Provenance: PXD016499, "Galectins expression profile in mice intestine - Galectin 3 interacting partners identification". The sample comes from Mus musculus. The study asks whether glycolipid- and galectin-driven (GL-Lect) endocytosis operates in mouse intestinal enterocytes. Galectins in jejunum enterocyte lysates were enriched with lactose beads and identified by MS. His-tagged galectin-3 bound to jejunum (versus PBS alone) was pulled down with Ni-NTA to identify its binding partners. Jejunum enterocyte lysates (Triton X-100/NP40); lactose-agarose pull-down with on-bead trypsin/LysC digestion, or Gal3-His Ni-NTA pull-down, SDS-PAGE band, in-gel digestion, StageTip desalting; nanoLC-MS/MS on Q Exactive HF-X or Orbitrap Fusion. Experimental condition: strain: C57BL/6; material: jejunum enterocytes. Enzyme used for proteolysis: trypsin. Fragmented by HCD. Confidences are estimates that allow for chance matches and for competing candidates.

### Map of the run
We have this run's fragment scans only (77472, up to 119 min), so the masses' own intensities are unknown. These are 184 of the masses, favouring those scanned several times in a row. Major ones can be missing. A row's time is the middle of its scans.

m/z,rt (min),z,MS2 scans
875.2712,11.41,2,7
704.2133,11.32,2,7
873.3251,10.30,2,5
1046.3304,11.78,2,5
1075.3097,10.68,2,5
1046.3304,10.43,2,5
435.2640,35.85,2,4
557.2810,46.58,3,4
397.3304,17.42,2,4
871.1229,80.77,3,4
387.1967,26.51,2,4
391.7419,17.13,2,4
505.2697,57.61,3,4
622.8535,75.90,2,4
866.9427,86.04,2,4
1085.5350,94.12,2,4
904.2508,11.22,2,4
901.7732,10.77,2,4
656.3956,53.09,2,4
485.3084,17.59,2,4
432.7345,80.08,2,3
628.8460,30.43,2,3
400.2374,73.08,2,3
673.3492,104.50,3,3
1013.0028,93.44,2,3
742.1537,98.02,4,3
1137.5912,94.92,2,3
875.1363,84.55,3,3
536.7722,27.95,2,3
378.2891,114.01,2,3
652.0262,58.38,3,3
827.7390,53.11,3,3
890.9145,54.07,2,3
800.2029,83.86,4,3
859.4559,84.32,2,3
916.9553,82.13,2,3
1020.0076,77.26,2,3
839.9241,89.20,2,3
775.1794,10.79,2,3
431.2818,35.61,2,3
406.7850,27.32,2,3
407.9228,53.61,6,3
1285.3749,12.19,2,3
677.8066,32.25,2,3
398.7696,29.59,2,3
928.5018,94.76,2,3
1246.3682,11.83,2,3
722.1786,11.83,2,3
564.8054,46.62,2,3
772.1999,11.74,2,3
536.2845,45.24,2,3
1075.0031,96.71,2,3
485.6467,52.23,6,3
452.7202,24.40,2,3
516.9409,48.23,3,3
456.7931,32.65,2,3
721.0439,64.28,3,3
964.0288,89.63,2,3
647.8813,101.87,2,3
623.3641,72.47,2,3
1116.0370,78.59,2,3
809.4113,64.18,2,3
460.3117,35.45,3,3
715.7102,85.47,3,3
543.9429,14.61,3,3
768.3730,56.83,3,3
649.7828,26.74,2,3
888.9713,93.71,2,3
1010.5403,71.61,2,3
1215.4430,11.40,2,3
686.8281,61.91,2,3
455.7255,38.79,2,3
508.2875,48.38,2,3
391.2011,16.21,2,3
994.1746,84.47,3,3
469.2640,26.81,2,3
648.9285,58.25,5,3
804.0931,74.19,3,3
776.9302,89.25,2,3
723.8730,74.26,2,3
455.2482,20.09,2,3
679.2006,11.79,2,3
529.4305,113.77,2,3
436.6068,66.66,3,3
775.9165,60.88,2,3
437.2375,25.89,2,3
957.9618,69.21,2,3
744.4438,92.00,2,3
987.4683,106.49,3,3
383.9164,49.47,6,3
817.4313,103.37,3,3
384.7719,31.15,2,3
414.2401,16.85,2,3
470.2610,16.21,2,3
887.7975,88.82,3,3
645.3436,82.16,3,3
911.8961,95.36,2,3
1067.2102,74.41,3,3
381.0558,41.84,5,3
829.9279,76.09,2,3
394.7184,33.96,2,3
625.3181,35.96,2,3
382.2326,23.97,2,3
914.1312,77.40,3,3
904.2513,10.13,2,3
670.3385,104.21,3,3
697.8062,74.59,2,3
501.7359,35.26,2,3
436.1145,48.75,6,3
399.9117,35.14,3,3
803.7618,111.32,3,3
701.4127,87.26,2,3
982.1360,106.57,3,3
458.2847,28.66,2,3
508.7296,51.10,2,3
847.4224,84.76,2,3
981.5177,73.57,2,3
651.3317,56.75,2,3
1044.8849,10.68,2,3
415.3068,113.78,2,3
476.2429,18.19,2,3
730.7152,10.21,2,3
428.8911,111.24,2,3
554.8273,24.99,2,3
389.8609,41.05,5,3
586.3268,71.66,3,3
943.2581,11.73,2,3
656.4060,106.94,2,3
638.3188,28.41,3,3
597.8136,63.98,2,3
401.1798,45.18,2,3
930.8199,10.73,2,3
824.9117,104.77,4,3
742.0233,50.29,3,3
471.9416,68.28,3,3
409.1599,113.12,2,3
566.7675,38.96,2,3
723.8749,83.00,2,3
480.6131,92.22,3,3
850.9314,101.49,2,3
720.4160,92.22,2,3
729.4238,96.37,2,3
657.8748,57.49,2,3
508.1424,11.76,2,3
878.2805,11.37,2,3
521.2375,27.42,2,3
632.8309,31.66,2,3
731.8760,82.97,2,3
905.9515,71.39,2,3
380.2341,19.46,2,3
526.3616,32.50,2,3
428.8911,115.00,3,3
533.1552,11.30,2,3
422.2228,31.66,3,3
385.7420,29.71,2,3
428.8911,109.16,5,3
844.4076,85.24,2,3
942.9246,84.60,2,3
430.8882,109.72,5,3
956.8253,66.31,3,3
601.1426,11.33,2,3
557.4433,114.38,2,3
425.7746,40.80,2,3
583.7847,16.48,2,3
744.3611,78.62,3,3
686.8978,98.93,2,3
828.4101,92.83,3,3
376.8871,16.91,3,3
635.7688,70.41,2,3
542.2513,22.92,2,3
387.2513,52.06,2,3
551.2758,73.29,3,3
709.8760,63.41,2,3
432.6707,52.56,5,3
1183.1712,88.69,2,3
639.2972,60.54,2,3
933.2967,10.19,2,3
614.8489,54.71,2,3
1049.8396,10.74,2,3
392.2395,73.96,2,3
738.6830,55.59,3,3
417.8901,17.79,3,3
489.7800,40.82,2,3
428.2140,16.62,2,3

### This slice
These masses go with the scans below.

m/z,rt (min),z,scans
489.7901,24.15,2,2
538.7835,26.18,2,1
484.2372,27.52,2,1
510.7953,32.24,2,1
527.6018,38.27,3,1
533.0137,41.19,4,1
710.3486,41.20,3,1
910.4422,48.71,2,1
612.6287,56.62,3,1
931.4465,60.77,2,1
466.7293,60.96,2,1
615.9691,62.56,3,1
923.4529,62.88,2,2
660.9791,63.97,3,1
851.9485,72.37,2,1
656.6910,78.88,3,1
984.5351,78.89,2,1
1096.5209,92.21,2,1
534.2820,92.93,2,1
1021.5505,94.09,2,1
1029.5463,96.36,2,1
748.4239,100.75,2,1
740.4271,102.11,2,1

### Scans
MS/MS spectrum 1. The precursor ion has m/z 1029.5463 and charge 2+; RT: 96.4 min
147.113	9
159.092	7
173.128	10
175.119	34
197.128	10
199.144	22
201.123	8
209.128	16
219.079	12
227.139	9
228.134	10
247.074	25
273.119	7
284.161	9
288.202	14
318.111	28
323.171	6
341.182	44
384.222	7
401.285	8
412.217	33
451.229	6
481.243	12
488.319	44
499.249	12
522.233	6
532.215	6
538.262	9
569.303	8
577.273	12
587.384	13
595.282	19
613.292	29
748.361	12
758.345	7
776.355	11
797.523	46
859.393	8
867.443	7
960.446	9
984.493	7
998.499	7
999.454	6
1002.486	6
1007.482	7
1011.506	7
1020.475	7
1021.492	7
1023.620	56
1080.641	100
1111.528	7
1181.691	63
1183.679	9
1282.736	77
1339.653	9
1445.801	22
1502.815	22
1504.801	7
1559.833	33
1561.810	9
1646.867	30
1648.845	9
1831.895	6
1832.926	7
Assignment: [+42.0106]-ALGGASGGYTTGPEPLVSLLR (prob. 70%)
Marked peaks: int SL-CO 173.128, y_1 175.119, a_2 199.144, int SL 201.123, b_2-H2O 209.128, b_2 227.139, int LGG 228.134, int GGAS 273.119, b_3 284.161, y_2 288.202, b_4-H2O 323.171, b_4 341.182, a_5 384.222, y_3 401.285, b_5 412.217, b_6-H2O 481.243, y_4 488.319, b_6 499.249, b_7-H2O 538.262, y_5 587.384, b_8-H2O 595.282, b_8 613.292, a_9 748.361, b_9-H2O 758.345, b_9 776.355, y_7 797.523, b_10-H2O 859.393, b_11-H2O 960.446, y_9 1023.620, y_10 1080.641, y_11 1181.691, y_12 1282.736, y_13 1445.801, y_14 1502.815, y_15 1559.833, y_16 1646.867

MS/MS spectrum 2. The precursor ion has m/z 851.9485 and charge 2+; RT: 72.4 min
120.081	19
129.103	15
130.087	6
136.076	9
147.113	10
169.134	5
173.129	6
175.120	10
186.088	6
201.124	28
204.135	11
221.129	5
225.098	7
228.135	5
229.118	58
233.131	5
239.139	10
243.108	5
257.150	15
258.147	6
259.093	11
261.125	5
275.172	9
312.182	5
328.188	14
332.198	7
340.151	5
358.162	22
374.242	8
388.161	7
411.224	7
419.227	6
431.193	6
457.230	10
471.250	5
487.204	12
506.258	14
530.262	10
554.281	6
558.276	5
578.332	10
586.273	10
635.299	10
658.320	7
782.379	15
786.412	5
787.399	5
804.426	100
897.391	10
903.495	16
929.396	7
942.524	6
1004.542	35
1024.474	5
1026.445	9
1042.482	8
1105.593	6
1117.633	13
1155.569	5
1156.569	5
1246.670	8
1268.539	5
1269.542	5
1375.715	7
Assignment: VEVEEITVPEGFVQK (prob. 99%)
Marked peaks: immonium F 120.081, y_1-H2O 129.103, y_1-NH3 130.087, y_1 147.113, a_2 201.124, int VQ 228.135, b_2 229.118, y_2-NH3 258.147, int EE 259.093, y_2 275.172, b_3 328.188, int EVE-H2O 340.151, int EVE 358.162, y_3 374.242, int PEGF 431.193, b_4 457.230, int EVEE 487.204, int PEGFV 530.262, a_5 558.276, y_5 578.332, b_5 586.273, int PEGFVQ 658.320, y_7-H2O 786.412, y_7-NH3 787.399, y_7 804.426, y_8 903.495, y_9 1004.542, y_10 1117.633, y_11 1246.670, y_12 1375.715

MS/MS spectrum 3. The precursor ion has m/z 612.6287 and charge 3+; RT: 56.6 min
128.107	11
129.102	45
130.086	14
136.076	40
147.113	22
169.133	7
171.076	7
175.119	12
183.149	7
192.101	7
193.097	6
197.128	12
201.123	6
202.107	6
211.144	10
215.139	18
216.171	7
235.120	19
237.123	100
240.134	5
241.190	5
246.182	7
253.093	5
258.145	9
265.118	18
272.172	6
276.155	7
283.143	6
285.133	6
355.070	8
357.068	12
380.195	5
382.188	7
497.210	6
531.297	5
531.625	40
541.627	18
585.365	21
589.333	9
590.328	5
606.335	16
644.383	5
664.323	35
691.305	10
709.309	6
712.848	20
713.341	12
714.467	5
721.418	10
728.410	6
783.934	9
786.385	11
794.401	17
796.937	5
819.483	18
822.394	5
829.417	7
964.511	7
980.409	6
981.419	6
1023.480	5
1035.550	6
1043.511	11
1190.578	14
Assignment: TYFPHFDVSH[+15.9949]GSAQVK (prob. 75%)
Marked peaks: y_1-H2O 129.102, y_1-NH3 130.086, immonium Y 136.076, y_1 147.113, a_2 237.123, y_2 246.182, y_5-NH3^2+ 258.145, b_2 265.118, int FPH 382.188, y_6 589.333, y_12^2+ 664.323, y_13^2+ 712.848, y_14^2+ 786.385, y_8 829.417, y_10 1043.511, y_11 1190.578

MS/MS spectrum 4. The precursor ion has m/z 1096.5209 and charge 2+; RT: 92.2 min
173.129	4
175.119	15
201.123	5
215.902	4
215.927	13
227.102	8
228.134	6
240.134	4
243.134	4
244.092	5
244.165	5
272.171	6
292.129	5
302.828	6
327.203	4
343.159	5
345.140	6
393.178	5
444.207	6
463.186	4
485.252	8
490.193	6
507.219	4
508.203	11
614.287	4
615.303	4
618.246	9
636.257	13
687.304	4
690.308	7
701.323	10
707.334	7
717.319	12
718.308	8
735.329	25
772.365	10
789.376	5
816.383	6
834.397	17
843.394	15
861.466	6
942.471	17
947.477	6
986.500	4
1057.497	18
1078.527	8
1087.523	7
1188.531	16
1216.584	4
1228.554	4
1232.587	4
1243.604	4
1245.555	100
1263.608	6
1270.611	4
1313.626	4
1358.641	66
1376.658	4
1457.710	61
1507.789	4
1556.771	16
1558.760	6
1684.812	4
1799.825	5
Assignment: AGYTDQVVIGMDVAASEFYR (prob. 99%)
Marked peaks: y_1 175.119, int QV 228.134, int DQ 244.092, b_3 292.129, int QVV 327.203, int DQV 343.159, int TDQ 345.140, b_4 393.178, int TDQV 444.207, y_3 485.252, b_5-H2O 490.193, b_5 508.203, y_4 614.287, b_6-H2O 618.246, b_6 636.257, y_5 701.323, a_7 707.334, b_7-H2O 717.319, b_7-NH3 718.308, b_7 735.329, y_6 772.365, b_8-H2O 816.383, b_8 834.397, y_7 843.394, y_8 942.471, b_9 947.477, b_10-H2O 986.500, y_9 1057.497, parent-H2O^2+ 1087.523, y_10 1188.531, y_11 1245.555, y_12 1358.641, y_13 1457.710, y_14 1556.771, y_15 1684.812

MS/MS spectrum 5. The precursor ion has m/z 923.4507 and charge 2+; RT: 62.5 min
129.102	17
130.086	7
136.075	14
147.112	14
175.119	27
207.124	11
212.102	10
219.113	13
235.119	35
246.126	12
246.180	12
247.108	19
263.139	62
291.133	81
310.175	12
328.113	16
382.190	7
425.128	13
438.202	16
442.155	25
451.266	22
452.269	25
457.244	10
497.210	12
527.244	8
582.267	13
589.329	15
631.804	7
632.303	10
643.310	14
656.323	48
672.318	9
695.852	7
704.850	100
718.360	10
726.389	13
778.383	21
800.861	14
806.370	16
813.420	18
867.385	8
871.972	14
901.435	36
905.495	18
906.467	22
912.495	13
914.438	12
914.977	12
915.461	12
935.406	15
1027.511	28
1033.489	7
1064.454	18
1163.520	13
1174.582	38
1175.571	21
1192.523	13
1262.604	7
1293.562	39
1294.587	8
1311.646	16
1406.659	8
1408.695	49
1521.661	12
Assignment: [+26.0157]-TYFPHFDVSHGSAQVK (prob. 85%)
Marked peaks: y_1-H2O 129.102, y_1-NH3 130.086, immonium Y 136.075, y_1 147.112, int PH-CO 207.124, int PH 235.119, y_2 246.180, a_2 263.139, b_2 291.133, int FPH 382.190, b_3 438.202, int PHFD 497.210, y_6 589.329, y_12^2+ 656.323, b_5 672.318, y_13-H2O^2+ 695.852, y_13^2+ 704.850, y_7 726.389, y_14^2+ 778.383, b_14^2+ 800.861, y_8 813.420, y_9 912.495, parent-H2O^2+ 914.438, y_10 1027.511, y_11 1174.582, y_12 1311.646, y_13 1408.695

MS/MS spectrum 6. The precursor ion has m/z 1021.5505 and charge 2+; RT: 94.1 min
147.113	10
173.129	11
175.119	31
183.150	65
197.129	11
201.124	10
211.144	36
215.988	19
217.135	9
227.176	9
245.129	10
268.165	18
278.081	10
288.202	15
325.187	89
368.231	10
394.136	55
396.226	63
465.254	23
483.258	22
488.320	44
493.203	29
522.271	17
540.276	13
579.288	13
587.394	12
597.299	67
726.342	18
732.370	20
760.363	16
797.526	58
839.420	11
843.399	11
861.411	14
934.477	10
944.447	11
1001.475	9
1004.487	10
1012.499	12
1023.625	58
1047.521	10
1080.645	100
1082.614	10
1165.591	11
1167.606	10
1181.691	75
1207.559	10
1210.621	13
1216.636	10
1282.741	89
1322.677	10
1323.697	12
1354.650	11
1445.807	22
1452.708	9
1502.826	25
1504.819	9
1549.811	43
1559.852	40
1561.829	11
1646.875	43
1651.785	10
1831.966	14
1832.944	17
Assignment: [+26.0157]-ALGGASGGYTTGPEPLVSLLR (prob. 75%)
Marked peaks: int SL-CO 173.129, y_1 175.119, a_2 183.150, int SL 201.124, b_2 211.144, int LL 227.176, b_3 268.165, y_2 288.202, b_4 325.187, a_5 368.231, b_5 396.226, b_6 483.258, y_4 488.320, b_7-H2O 522.271, b_7 540.276, b_8-H2O 579.288, y_5 587.394, b_8 597.299, a_9 732.370, b_9 760.363, y_7 797.526, b_10-H2O 843.399, b_10 861.411, b_11-H2O 944.447, b_12-H2O 1001.475, y_9 1023.625, y_10 1080.645, y_11 1181.691, y_12 1282.741, y_13 1445.807, y_14 1502.826, y_15 1559.852, y_16 1646.875, y_19 1831.966

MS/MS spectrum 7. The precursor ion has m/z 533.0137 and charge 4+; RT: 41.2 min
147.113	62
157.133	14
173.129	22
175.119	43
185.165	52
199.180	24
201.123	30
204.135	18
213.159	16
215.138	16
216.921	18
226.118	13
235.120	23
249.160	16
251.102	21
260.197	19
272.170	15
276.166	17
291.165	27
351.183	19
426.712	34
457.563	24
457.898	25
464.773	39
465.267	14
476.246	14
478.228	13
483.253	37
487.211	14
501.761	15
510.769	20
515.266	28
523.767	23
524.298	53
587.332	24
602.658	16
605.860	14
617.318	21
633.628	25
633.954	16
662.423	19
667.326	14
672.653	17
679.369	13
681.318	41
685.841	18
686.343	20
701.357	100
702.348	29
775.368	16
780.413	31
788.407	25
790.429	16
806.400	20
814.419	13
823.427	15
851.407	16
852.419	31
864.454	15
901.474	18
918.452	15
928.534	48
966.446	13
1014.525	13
Assignment: IVETHNEEYPHTFQISGK (prob. 99%)
Marked peaks: y_1 147.113, a_2 185.165, y_2 204.135, b_2 213.159, y_3 291.165, y_17^3+ 672.653, y_6 679.369, y_13^2+ 775.368, y_7 780.413, y_9 1014.525

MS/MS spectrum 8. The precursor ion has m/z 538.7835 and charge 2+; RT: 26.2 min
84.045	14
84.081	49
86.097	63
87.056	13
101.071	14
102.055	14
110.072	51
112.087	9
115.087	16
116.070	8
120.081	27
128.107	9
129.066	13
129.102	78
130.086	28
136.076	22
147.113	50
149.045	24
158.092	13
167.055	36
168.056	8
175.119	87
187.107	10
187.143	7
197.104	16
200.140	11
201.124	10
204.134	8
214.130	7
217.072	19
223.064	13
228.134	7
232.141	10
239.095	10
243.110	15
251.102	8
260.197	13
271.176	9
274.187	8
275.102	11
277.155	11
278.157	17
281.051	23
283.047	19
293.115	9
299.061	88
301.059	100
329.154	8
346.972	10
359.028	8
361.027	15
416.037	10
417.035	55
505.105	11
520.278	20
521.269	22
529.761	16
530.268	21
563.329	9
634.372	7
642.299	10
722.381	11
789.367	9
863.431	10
Assignment: GRDNAQFLR (prob. 99%)
Marked peaks: immonium Q-NH3 84.045, immonium L/I 86.097, immonium N 87.056, immonium Q 101.071, immonium R-NH3 112.087, immonium F 120.081, y_1-NH3 158.092, y_1 175.119, b_2-NH3 197.104, b_2 214.130, y_2-NH3 271.176, b_3 329.154, parent-NH3^2+ 530.268, y_4 563.329, y_5 634.372, b_6 642.299, b_7 789.367, y_7 863.431

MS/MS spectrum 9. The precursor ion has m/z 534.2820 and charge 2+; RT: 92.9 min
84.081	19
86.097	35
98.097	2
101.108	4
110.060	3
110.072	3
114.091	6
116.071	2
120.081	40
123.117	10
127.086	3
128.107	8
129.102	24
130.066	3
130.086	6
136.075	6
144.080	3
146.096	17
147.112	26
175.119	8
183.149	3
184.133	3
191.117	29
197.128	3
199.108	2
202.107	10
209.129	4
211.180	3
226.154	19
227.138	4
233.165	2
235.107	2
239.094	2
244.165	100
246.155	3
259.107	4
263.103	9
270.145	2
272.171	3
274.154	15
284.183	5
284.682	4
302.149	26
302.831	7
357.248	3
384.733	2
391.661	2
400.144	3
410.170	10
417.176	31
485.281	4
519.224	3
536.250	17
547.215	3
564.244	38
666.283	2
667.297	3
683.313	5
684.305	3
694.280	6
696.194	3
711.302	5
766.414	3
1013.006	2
Assignment: [+26.0157]-FQDFFIPK (prob. 90%)
Marked peaks: immonium K-NH3 84.081, immonium L/I 86.097, immonium K 101.108, immonium F 120.081, y_1-H2O 129.102, y_1-NH3 130.086, a_1 146.096, y_1 147.112, y_2-H2O 226.154, y_2-NH3 227.138, int DF-CO 235.107, y_2 244.165, int DF 263.103, a_2 274.154, b_2 302.149, y_3 357.248, int DFF 410.170, b_3 417.176, a_4 536.250, b_4-NH3 547.215, b_4 564.244, b_5-NH3 694.280, y_6 766.414

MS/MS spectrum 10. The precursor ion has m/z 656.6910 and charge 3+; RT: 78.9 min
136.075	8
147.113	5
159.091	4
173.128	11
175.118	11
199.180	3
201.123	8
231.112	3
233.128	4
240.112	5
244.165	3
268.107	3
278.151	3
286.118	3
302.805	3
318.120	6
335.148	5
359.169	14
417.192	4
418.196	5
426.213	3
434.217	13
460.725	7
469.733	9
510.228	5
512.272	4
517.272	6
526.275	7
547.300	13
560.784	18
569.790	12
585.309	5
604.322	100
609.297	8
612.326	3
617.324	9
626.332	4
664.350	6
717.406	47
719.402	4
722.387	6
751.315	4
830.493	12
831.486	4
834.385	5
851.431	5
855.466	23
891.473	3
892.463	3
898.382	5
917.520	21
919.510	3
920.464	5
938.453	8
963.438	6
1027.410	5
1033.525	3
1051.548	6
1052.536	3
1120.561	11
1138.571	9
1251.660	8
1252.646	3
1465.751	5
Assignment: KEDHVLESLSLLGLVC[+57.0215]R (prob. 99%)
Marked peaks: int SL-CO 173.128, y_1 175.118, int SL 201.123, y_2-NH3 318.120, y_2 335.148, y_3-NH3 417.192, b_7^2+ 426.213, y_3 434.217, b_8-H2O^2+ 460.725, b_8^2+ 469.733, b_4 510.228, b_9-H2O^2+ 517.272, b_9^2+ 526.275, y_4 547.300, b_10-H2O^2+ 560.784, b_10^2+ 569.790, y_5 604.322, b_5 609.297, b_11-H2O^2+ 617.324, b_11^2+ 626.332, y_6 717.406, b_6 722.387, y_7 830.493, b_7-NH3 834.385, b_7 851.431, y_8 917.520, b_8 938.453, b_9-H2O 1033.525, b_9 1051.548, b_10-H2O 1120.561, b_10 1138.571, b_11 1251.660

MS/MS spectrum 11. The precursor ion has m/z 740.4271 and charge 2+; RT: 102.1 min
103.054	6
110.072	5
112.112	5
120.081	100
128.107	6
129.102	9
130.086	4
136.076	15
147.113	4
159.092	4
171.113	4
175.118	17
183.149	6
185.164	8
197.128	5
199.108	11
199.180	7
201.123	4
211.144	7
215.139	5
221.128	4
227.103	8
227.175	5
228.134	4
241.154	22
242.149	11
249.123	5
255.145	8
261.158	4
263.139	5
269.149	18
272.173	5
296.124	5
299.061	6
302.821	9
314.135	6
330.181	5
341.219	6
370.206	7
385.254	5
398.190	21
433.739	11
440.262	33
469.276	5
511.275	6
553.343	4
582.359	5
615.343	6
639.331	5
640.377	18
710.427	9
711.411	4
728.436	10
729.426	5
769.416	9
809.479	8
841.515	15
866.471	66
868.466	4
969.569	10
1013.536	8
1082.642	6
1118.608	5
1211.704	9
Assignment: [+26.0157]-ELELQILTEPIR (prob. 90%)
Marked peaks: y_1 175.118, a_2 241.154, b_2 269.149, y_3 385.254, b_3 398.190, b_4 511.275, y_5 615.343, b_5 639.331, y_6 728.436, y_7 841.515, y_8 969.569, y_9 1082.642, y_10 1211.704

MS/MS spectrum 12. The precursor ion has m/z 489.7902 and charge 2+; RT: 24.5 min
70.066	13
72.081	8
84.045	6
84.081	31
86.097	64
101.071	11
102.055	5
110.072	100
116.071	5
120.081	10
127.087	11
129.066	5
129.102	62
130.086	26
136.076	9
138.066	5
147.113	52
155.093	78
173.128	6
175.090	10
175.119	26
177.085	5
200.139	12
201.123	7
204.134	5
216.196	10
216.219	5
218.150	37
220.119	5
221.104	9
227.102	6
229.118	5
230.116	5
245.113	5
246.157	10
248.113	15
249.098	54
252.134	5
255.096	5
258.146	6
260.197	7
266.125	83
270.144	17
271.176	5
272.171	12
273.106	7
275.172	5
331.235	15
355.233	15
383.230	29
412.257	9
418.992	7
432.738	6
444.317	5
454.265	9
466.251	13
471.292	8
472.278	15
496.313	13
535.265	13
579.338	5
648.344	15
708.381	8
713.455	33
Assignment: HQPTAIIAK (prob. 99%)
Marked peaks: immonium P 70.066, immonium Q-NH3 84.045, immonium K-NH3 84.081, immonium L/I 86.097, immonium Q 101.071, immonium H 110.072, y_1-H2O 129.102, y_1-NH3 130.086, y_1 147.113, y_2-H2O 200.139, y_2-NH3 201.123, y_2 218.150, b_2-H2O 248.113, b_2-NH3 249.098, int PTA-H2O 252.134, b_2 266.125, int PTA 270.144, y_3 331.235, int PTAI 383.230, y_8-H2O^2+ 412.257, y_4 444.317, int PTAII 496.313, b_5 535.265, b_6 648.344, y_7 713.455

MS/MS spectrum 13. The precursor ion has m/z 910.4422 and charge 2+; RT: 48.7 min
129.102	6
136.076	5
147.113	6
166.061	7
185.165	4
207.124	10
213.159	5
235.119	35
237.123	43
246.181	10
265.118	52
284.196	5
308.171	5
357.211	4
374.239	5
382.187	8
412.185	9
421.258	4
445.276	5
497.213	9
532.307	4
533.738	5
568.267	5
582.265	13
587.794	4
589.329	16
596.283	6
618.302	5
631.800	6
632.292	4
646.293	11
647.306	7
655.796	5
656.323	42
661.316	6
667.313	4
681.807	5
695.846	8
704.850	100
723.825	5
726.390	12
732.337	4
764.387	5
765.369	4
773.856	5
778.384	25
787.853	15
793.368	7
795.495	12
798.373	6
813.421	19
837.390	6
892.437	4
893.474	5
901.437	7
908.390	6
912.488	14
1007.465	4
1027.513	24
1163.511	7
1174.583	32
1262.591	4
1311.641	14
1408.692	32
Compared with scan 5, this peptide measures about 26.02 Da lighter. Shared peaks include that scan's y_9, y_10, y_11, y_12, y_12^2+, y_13, y_13^2+ and y_14^2+. Moved by the same mass, divided by the ion's charge: that scan's b_2 to 265.118, b_3 to 412.185, b_5 to 646.293, b_14^2+ to 787.853.
Assignment: TYFPHFDVSHGSAQVK (prob. 99%)
Marked peaks: y_1-H2O 129.102, immonium Y 136.076, y_1 147.113, int PH-CO 207.124, int PH 235.119, a_2 237.123, y_2 246.181, b_2 265.118, y_3-NH3 357.211, y_3 374.239, int FPH 382.187, b_3 412.185, y_4 445.276, int PHFD 497.213, y_5 532.307, y_11^2+ 587.794, y_6 589.329, int PHFDV 596.283, a_5 618.302, b_5 646.293, y_12^2+ 656.323, y_13-H2O^2+ 695.846, y_13^2+ 704.850, b_13^2+ 723.825, y_7 726.390, a_6 765.369, y_14^2+ 778.384, b_14^2+ 787.853, b_6 793.368, y_8 813.421, b_15^2+ 837.390, parent-H2O^2+ 901.437, b_7 908.390, y_9 912.488, b_8 1007.465, y_10 1027.513, y_11 1174.583, y_12 1311.641, y_13 1408.692

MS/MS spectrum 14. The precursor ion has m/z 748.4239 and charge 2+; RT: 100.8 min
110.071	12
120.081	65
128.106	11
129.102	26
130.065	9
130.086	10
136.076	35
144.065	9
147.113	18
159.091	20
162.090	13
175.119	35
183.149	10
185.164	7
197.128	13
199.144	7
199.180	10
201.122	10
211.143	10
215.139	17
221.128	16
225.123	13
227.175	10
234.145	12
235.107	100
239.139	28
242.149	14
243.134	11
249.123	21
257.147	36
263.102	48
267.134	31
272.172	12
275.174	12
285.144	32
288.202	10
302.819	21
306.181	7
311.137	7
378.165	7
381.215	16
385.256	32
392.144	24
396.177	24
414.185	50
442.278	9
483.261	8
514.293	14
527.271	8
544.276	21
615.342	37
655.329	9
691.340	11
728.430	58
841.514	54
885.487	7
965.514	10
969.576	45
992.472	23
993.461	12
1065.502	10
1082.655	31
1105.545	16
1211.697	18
Against scan 11, the neutral mass is about 15.99 Da heavier. Recurring here: scan 11's y_1, y_3, y_5, y_6, y_7, y_8, y_9 and y_10. Moved by the same mass: that scan's b_2 to 285.144, b_3 to 414.185, b_4 to 527.271, b_5 to 655.329.
Assignment: [+42.0106]-ELELQILTEPIR (prob. 80%)
Marked peaks: a_1 144.065, y_1 175.119, int PI-CO 183.149, int LT-H2O 197.128, int IL-CO 199.180, int PI 211.143, int LT 215.139, int LE-H2O 225.123, int IL 227.175, int LQ 242.149, int LE 243.134, a_2 257.147, b_2-H2O 267.134, b_2 285.144, y_2 288.202, y_3 385.256, b_3-H2O 396.177, b_3 414.185, y_4 514.293, b_4 527.271, y_5 615.342, b_5 655.329, y_6 728.430, y_7 841.514, b_8-NH3 965.514, y_8 969.576, y_9 1082.655, y_10 1211.697

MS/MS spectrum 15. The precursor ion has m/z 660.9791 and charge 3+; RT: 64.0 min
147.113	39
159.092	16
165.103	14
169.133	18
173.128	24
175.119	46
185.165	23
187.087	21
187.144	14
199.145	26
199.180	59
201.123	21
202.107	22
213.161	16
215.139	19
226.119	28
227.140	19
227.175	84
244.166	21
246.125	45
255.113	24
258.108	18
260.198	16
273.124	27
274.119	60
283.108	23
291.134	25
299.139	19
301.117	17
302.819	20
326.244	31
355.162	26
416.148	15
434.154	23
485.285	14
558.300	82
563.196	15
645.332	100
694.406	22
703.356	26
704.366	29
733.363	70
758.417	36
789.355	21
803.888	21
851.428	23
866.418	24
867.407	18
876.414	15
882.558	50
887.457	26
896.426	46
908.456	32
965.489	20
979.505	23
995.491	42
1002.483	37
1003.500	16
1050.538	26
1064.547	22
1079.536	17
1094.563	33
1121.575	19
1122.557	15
Assignment: SWTPQEMAAAGFYHTGVK (prob. 99%)
Marked peaks: y_1 147.113, immonium W 159.092, a_2 246.125, b_2 274.119, y_6 704.366, b_14^2+ 789.355, y_15^2+ 803.888, y_7 851.428, y_8 908.456, y_9 979.505, y_10 1050.538, y_11 1121.575

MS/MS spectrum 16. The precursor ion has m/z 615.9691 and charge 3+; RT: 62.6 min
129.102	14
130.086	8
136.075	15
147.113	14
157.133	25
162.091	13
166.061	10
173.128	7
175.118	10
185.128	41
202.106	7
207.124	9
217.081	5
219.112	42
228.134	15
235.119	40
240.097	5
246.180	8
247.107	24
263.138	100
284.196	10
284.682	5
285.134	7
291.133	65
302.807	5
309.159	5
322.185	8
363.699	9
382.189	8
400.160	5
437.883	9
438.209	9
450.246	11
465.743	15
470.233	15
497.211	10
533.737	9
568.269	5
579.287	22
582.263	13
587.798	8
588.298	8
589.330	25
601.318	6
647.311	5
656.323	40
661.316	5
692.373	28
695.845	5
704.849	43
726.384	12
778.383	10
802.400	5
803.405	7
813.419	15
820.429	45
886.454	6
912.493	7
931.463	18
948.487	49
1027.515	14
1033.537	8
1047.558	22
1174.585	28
The same neutral mass as scan 5, in a different charge state and at about the same time. Recurring here: that scan's y_7, y_8, y_9, y_10, y_11, y_12^2+, y_13^2+ and y_14^2+.
Assignment: [+26.0157]-TYFPHFDVSHGSAQVK (prob. 80%)
Marked peaks: y_1-H2O 129.102, y_1-NH3 130.086, immonium Y 136.075, y_1 147.113, int PH-CO 207.124, int QV 228.134, int PH 235.119, y_2 246.180, a_2 263.138, int HF 285.134, b_2 291.133, y_7^2+ 363.699, int FPH 382.189, int HFD 400.160, y_13^3+ 470.233, int PHFD 497.211, y_11-NH3^2+ 579.287, y_11^2+ 587.798, y_11^2+ isotope 588.298, y_6 589.330, y_12-H2O^2+ 647.311, y_12^2+ 656.323, y_13-H2O^2+ 695.845, y_13^2+ 704.849, y_7 726.384, y_14^2+ 778.383, y_8 813.419, y_9 912.493, y_10 1027.515, y_11 1174.585

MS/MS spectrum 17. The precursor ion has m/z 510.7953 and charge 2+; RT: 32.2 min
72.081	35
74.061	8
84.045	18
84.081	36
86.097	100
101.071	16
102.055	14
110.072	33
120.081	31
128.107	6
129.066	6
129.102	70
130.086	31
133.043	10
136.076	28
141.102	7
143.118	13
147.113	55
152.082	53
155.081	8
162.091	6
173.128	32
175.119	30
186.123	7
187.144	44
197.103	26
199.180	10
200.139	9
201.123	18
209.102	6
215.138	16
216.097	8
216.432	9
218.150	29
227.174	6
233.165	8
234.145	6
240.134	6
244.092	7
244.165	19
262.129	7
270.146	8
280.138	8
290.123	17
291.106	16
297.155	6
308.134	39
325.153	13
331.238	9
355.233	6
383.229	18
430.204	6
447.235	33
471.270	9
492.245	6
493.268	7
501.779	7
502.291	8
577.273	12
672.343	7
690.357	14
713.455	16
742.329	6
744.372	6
Relative to scan 12, the neutral mass is about 42.01 Da heavier. Shared peaks include scan 12's y_1, y_2, y_3 and y_7. Shifted by that mass: scan 12's b_2 to 308.134, b_5 to 577.273, b_6 to 690.357.
Assignment: [+42.0106]-HQPTAIIAK (prob. 85%)
Marked peaks: immonium T 74.061, immonium Q-NH3 84.045, immonium K-NH3 84.081, immonium L/I 86.097, immonium Q 101.071, immonium H 110.072, y_1-H2O 129.102, y_1-NH3 130.086, y_1 147.113, a_1 152.082, int II-CO 199.180, y_2-H2O 200.139, y_2-NH3 201.123, y_2 218.150, int II 227.174, int PTA 270.146, a_2 280.138, b_2-H2O 290.123, b_2-NH3 291.106, b_2 308.134, y_3 331.238, int PTAI 383.229, b_5 577.273, b_6-H2O 672.343, b_6 690.357, y_7 713.455

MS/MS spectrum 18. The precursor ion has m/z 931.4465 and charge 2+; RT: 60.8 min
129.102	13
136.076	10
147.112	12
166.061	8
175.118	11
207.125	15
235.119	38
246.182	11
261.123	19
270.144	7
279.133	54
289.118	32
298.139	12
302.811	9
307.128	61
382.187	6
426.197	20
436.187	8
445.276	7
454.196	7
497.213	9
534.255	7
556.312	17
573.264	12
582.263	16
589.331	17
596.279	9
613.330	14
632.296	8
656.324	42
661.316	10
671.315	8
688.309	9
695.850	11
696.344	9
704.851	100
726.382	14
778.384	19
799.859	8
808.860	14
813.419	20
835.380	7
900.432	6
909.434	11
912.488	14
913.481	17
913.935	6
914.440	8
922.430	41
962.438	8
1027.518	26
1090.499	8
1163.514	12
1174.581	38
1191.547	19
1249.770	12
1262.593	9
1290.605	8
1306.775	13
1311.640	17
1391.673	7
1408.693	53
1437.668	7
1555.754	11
Compared with scan 13, the neutral mass is about 42.01 Da heavier. Recurring here: scan 13's y_9, y_10, y_11, y_12, y_12^2+, y_13, y_13^2+ and y_14^2+. Shifted by that mass, divided by the ion's charge: that scan's b_2 to 307.128, b_3 to 454.196, b_5 to 688.309, b_6 to 835.380, b_14^2+ to 808.860.
Assignment: [+42.0106]-TYFPHFDVSHGSAQVK (prob. 80%)
Marked peaks: y_1-H2O 129.102, immonium Y 136.076, y_1 147.112, int PH-CO 207.125, int PH 235.119, y_2 246.182, a_2 279.133, b_2-H2O 289.118, b_2 307.128, int FPH 382.187, a_3 426.197, b_3-H2O 436.187, y_4 445.276, b_3 454.196, int PHFD 497.213, y_6 589.331, int PHFDV 596.279, y_12^2+ 656.324, b_5 688.309, y_13-H2O^2+ 695.850, y_13-NH3^2+ 696.344, y_13^2+ 704.851, y_7 726.382, y_14^2+ 778.384, b_14-H2O^2+ 799.859, b_14^2+ 808.860, y_8 813.419, b_6 835.380, y_9 912.488, y_10 1027.518, y_11 1174.581, y_12 1311.640, y_13-NH3 1391.673, y_13 1408.693, y_14 1555.754

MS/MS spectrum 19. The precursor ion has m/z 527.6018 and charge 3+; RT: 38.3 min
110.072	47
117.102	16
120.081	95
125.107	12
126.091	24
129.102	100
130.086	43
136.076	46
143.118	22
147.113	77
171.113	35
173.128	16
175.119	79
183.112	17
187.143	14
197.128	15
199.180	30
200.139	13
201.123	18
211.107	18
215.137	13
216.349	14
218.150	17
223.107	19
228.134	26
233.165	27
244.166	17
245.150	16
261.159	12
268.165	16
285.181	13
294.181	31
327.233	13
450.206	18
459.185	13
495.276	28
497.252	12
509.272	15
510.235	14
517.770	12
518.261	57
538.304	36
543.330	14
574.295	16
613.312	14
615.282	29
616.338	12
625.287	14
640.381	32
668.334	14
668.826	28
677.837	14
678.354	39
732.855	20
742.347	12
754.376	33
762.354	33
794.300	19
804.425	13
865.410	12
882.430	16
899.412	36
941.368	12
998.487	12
Assignment: VQQNIVHFGGNPDR (prob. 99%)
Marked peaks: immonium H 110.072, immonium F 120.081, y_1 175.119, a_2 200.139, b_2-NH3 211.107, b_2 228.134, y_8^2+ 450.206, y_11^2+ 613.312, y_6 615.282, y_12-H2O^2+ 668.334, y_12-NH3^2+ 668.826, y_13-NH3^2+ 732.855, y_7 762.354, y_8 899.412, y_9 998.487

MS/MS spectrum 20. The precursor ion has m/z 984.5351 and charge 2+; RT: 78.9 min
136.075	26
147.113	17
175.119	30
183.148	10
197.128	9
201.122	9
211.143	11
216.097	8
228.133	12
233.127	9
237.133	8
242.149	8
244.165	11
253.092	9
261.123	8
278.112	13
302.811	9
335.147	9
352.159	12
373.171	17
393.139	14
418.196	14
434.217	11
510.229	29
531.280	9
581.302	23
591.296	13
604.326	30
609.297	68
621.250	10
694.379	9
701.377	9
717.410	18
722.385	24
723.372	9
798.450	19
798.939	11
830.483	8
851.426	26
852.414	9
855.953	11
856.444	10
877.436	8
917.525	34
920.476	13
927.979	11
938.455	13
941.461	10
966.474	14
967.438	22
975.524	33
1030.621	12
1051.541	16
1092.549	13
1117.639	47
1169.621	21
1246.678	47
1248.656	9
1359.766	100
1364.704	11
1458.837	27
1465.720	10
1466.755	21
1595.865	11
Same neutral mass as scan 10, at another charge and at about the same time. The peaks in common include that scan's b_9, y_1, y_2, y_3, y_5, y_6, y_7 and y_8.
Assignment: KEDHVLESLSLLGLVC[+57.0215]R (prob. 99%)
Marked peaks: y_1 175.119, int SL 201.122, int HV 237.133, int DH 253.092, y_2 335.147, int DHV 352.159, b_3 373.171, y_3 434.217, b_4 510.229, a_5 581.302, b_5-H2O 591.296, y_5 604.326, b_5 609.297, y_6 717.410, b_6 722.385, y_14^2+ 798.450, y_7 830.483, b_7 851.426, y_15^2+ 855.953, y_8 917.525, y_16^2+ 920.476, b_8 938.455, parent-H2O^2+ 975.524, y_9 1030.621, b_9 1051.541, y_10 1117.639, y_11 1246.678, y_12 1359.766, y_13 1458.837

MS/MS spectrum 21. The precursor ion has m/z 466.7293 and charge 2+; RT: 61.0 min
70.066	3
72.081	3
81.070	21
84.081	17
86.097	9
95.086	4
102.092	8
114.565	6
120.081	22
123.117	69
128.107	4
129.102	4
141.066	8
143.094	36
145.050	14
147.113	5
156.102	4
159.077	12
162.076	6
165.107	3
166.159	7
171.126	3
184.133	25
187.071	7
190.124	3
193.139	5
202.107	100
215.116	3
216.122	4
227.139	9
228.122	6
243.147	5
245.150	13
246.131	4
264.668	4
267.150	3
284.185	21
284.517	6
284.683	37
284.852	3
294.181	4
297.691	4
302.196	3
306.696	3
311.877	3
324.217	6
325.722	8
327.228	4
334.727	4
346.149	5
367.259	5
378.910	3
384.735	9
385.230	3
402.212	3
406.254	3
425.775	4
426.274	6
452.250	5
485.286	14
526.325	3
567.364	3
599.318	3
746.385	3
Assignment: GEFFSAFK (prob. 90%)
Marked peaks: immonium K-NH3 84.081, immonium F 120.081, y_1-H2O 129.102, y_1 147.113, a_2 159.077, b_2 187.071, y_2 294.181, y_4 452.250, y_5 599.318, y_6 746.385

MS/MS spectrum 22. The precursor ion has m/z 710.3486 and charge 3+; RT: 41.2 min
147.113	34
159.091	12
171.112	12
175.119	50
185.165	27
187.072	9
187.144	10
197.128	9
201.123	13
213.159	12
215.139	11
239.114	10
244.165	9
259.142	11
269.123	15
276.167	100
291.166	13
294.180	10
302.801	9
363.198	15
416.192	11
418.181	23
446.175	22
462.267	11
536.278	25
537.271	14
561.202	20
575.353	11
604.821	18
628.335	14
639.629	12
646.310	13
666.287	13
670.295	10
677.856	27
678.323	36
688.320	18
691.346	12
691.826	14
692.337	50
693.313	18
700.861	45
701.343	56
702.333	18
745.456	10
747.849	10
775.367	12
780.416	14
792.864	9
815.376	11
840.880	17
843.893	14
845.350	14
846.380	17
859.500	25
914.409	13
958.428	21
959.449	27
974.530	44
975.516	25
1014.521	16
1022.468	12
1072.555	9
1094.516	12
The same neutral mass as scan 7, at another charge and at about the same time. The peaks in common include that scan's b_2, y_1, y_3, y_7, y_9 and y_13^2+.
Assignment: IVETHNEEYPHTFQISGK (prob. 90%)
Marked peaks: y_1 147.113, a_2 185.165, b_2 213.159, y_3 291.166, y_16^3+ 639.629, y_13^2+ 775.367, y_7 780.416, y_14^2+ 843.893, y_9 1014.521

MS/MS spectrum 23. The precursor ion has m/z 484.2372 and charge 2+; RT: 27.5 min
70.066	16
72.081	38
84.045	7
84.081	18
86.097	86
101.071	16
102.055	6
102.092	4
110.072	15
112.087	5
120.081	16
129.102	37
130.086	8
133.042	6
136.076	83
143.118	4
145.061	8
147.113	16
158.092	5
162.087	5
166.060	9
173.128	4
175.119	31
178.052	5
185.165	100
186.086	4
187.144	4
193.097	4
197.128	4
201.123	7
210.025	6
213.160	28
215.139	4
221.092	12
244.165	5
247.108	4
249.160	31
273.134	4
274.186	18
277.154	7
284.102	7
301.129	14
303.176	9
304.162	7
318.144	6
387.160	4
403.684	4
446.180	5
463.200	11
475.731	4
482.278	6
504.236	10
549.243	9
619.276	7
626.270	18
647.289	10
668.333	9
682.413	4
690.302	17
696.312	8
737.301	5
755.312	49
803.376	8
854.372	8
Assignment: LVEYC[+57.0215]QR (prob. 99%)
Marked peaks: immonium V 72.081, immonium E-H2O 84.045, immonium L/I 86.097, immonium Q 101.071, immonium E 102.055, immonium R-NH3 112.087, immonium C(cam) 133.042, immonium Y 136.076, y_1-NH3 158.092, y_1 175.119, a_2 185.165, b_2 213.160, y_2 303.176, y_3-NH3 446.180, y_3 463.200, y_4 626.270, b_5-H2O 647.289, y_5-H2O 737.301, y_5 755.312, y_6 854.372

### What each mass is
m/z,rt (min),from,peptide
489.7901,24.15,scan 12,HQPTAIIAK
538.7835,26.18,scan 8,GRDNAQFLR
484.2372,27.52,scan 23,LVEYC[+57.0215]QR
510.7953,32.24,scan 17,[+42.0106]-HQPTAIIAK
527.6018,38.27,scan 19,VQQNIVHFGGNPDR
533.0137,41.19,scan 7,IVETHNEEYPHTFQISGK
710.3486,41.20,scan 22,IVETHNEEYPHTFQISGK
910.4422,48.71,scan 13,TYFPHFDVSHGSAQVK
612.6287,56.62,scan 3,TYFPHFDVSH[+15.9949]GSAQVK (uncertain)
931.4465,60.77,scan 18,[+42.0106]-TYFPHFDVSHGSAQVK (uncertain)
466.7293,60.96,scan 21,GEFFSAFK
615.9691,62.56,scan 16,[+26.0157]-TYFPHFDVSHGSAQVK (uncertain)
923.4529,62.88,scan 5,[+26.0157]-TYFPHFDVSHGSAQVK
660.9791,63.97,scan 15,SWTPQEMAAAGFYHTGVK
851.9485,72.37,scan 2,VEVEEITVPEGFVQK
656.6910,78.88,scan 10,KEDHVLESLSLLGLVC[+57.0215]R
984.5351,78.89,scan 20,KEDHVLESLSLLGLVC[+57.0215]R
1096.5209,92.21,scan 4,AGYTDQVVIGMDVAASEFYR
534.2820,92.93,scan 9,[+26.0157]-FQDFFIPK
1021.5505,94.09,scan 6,[+26.0157]-ALGGASGGYTTGPEPLVSLLR (uncertain)
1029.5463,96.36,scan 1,[+42.0106]-ALGGASGGYTTGPEPLVSLLR (uncertain)
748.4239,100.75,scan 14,[+42.0106]-ELELQILTEPIR (uncertain)
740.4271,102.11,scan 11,[+26.0157]-ELELQILTEPIR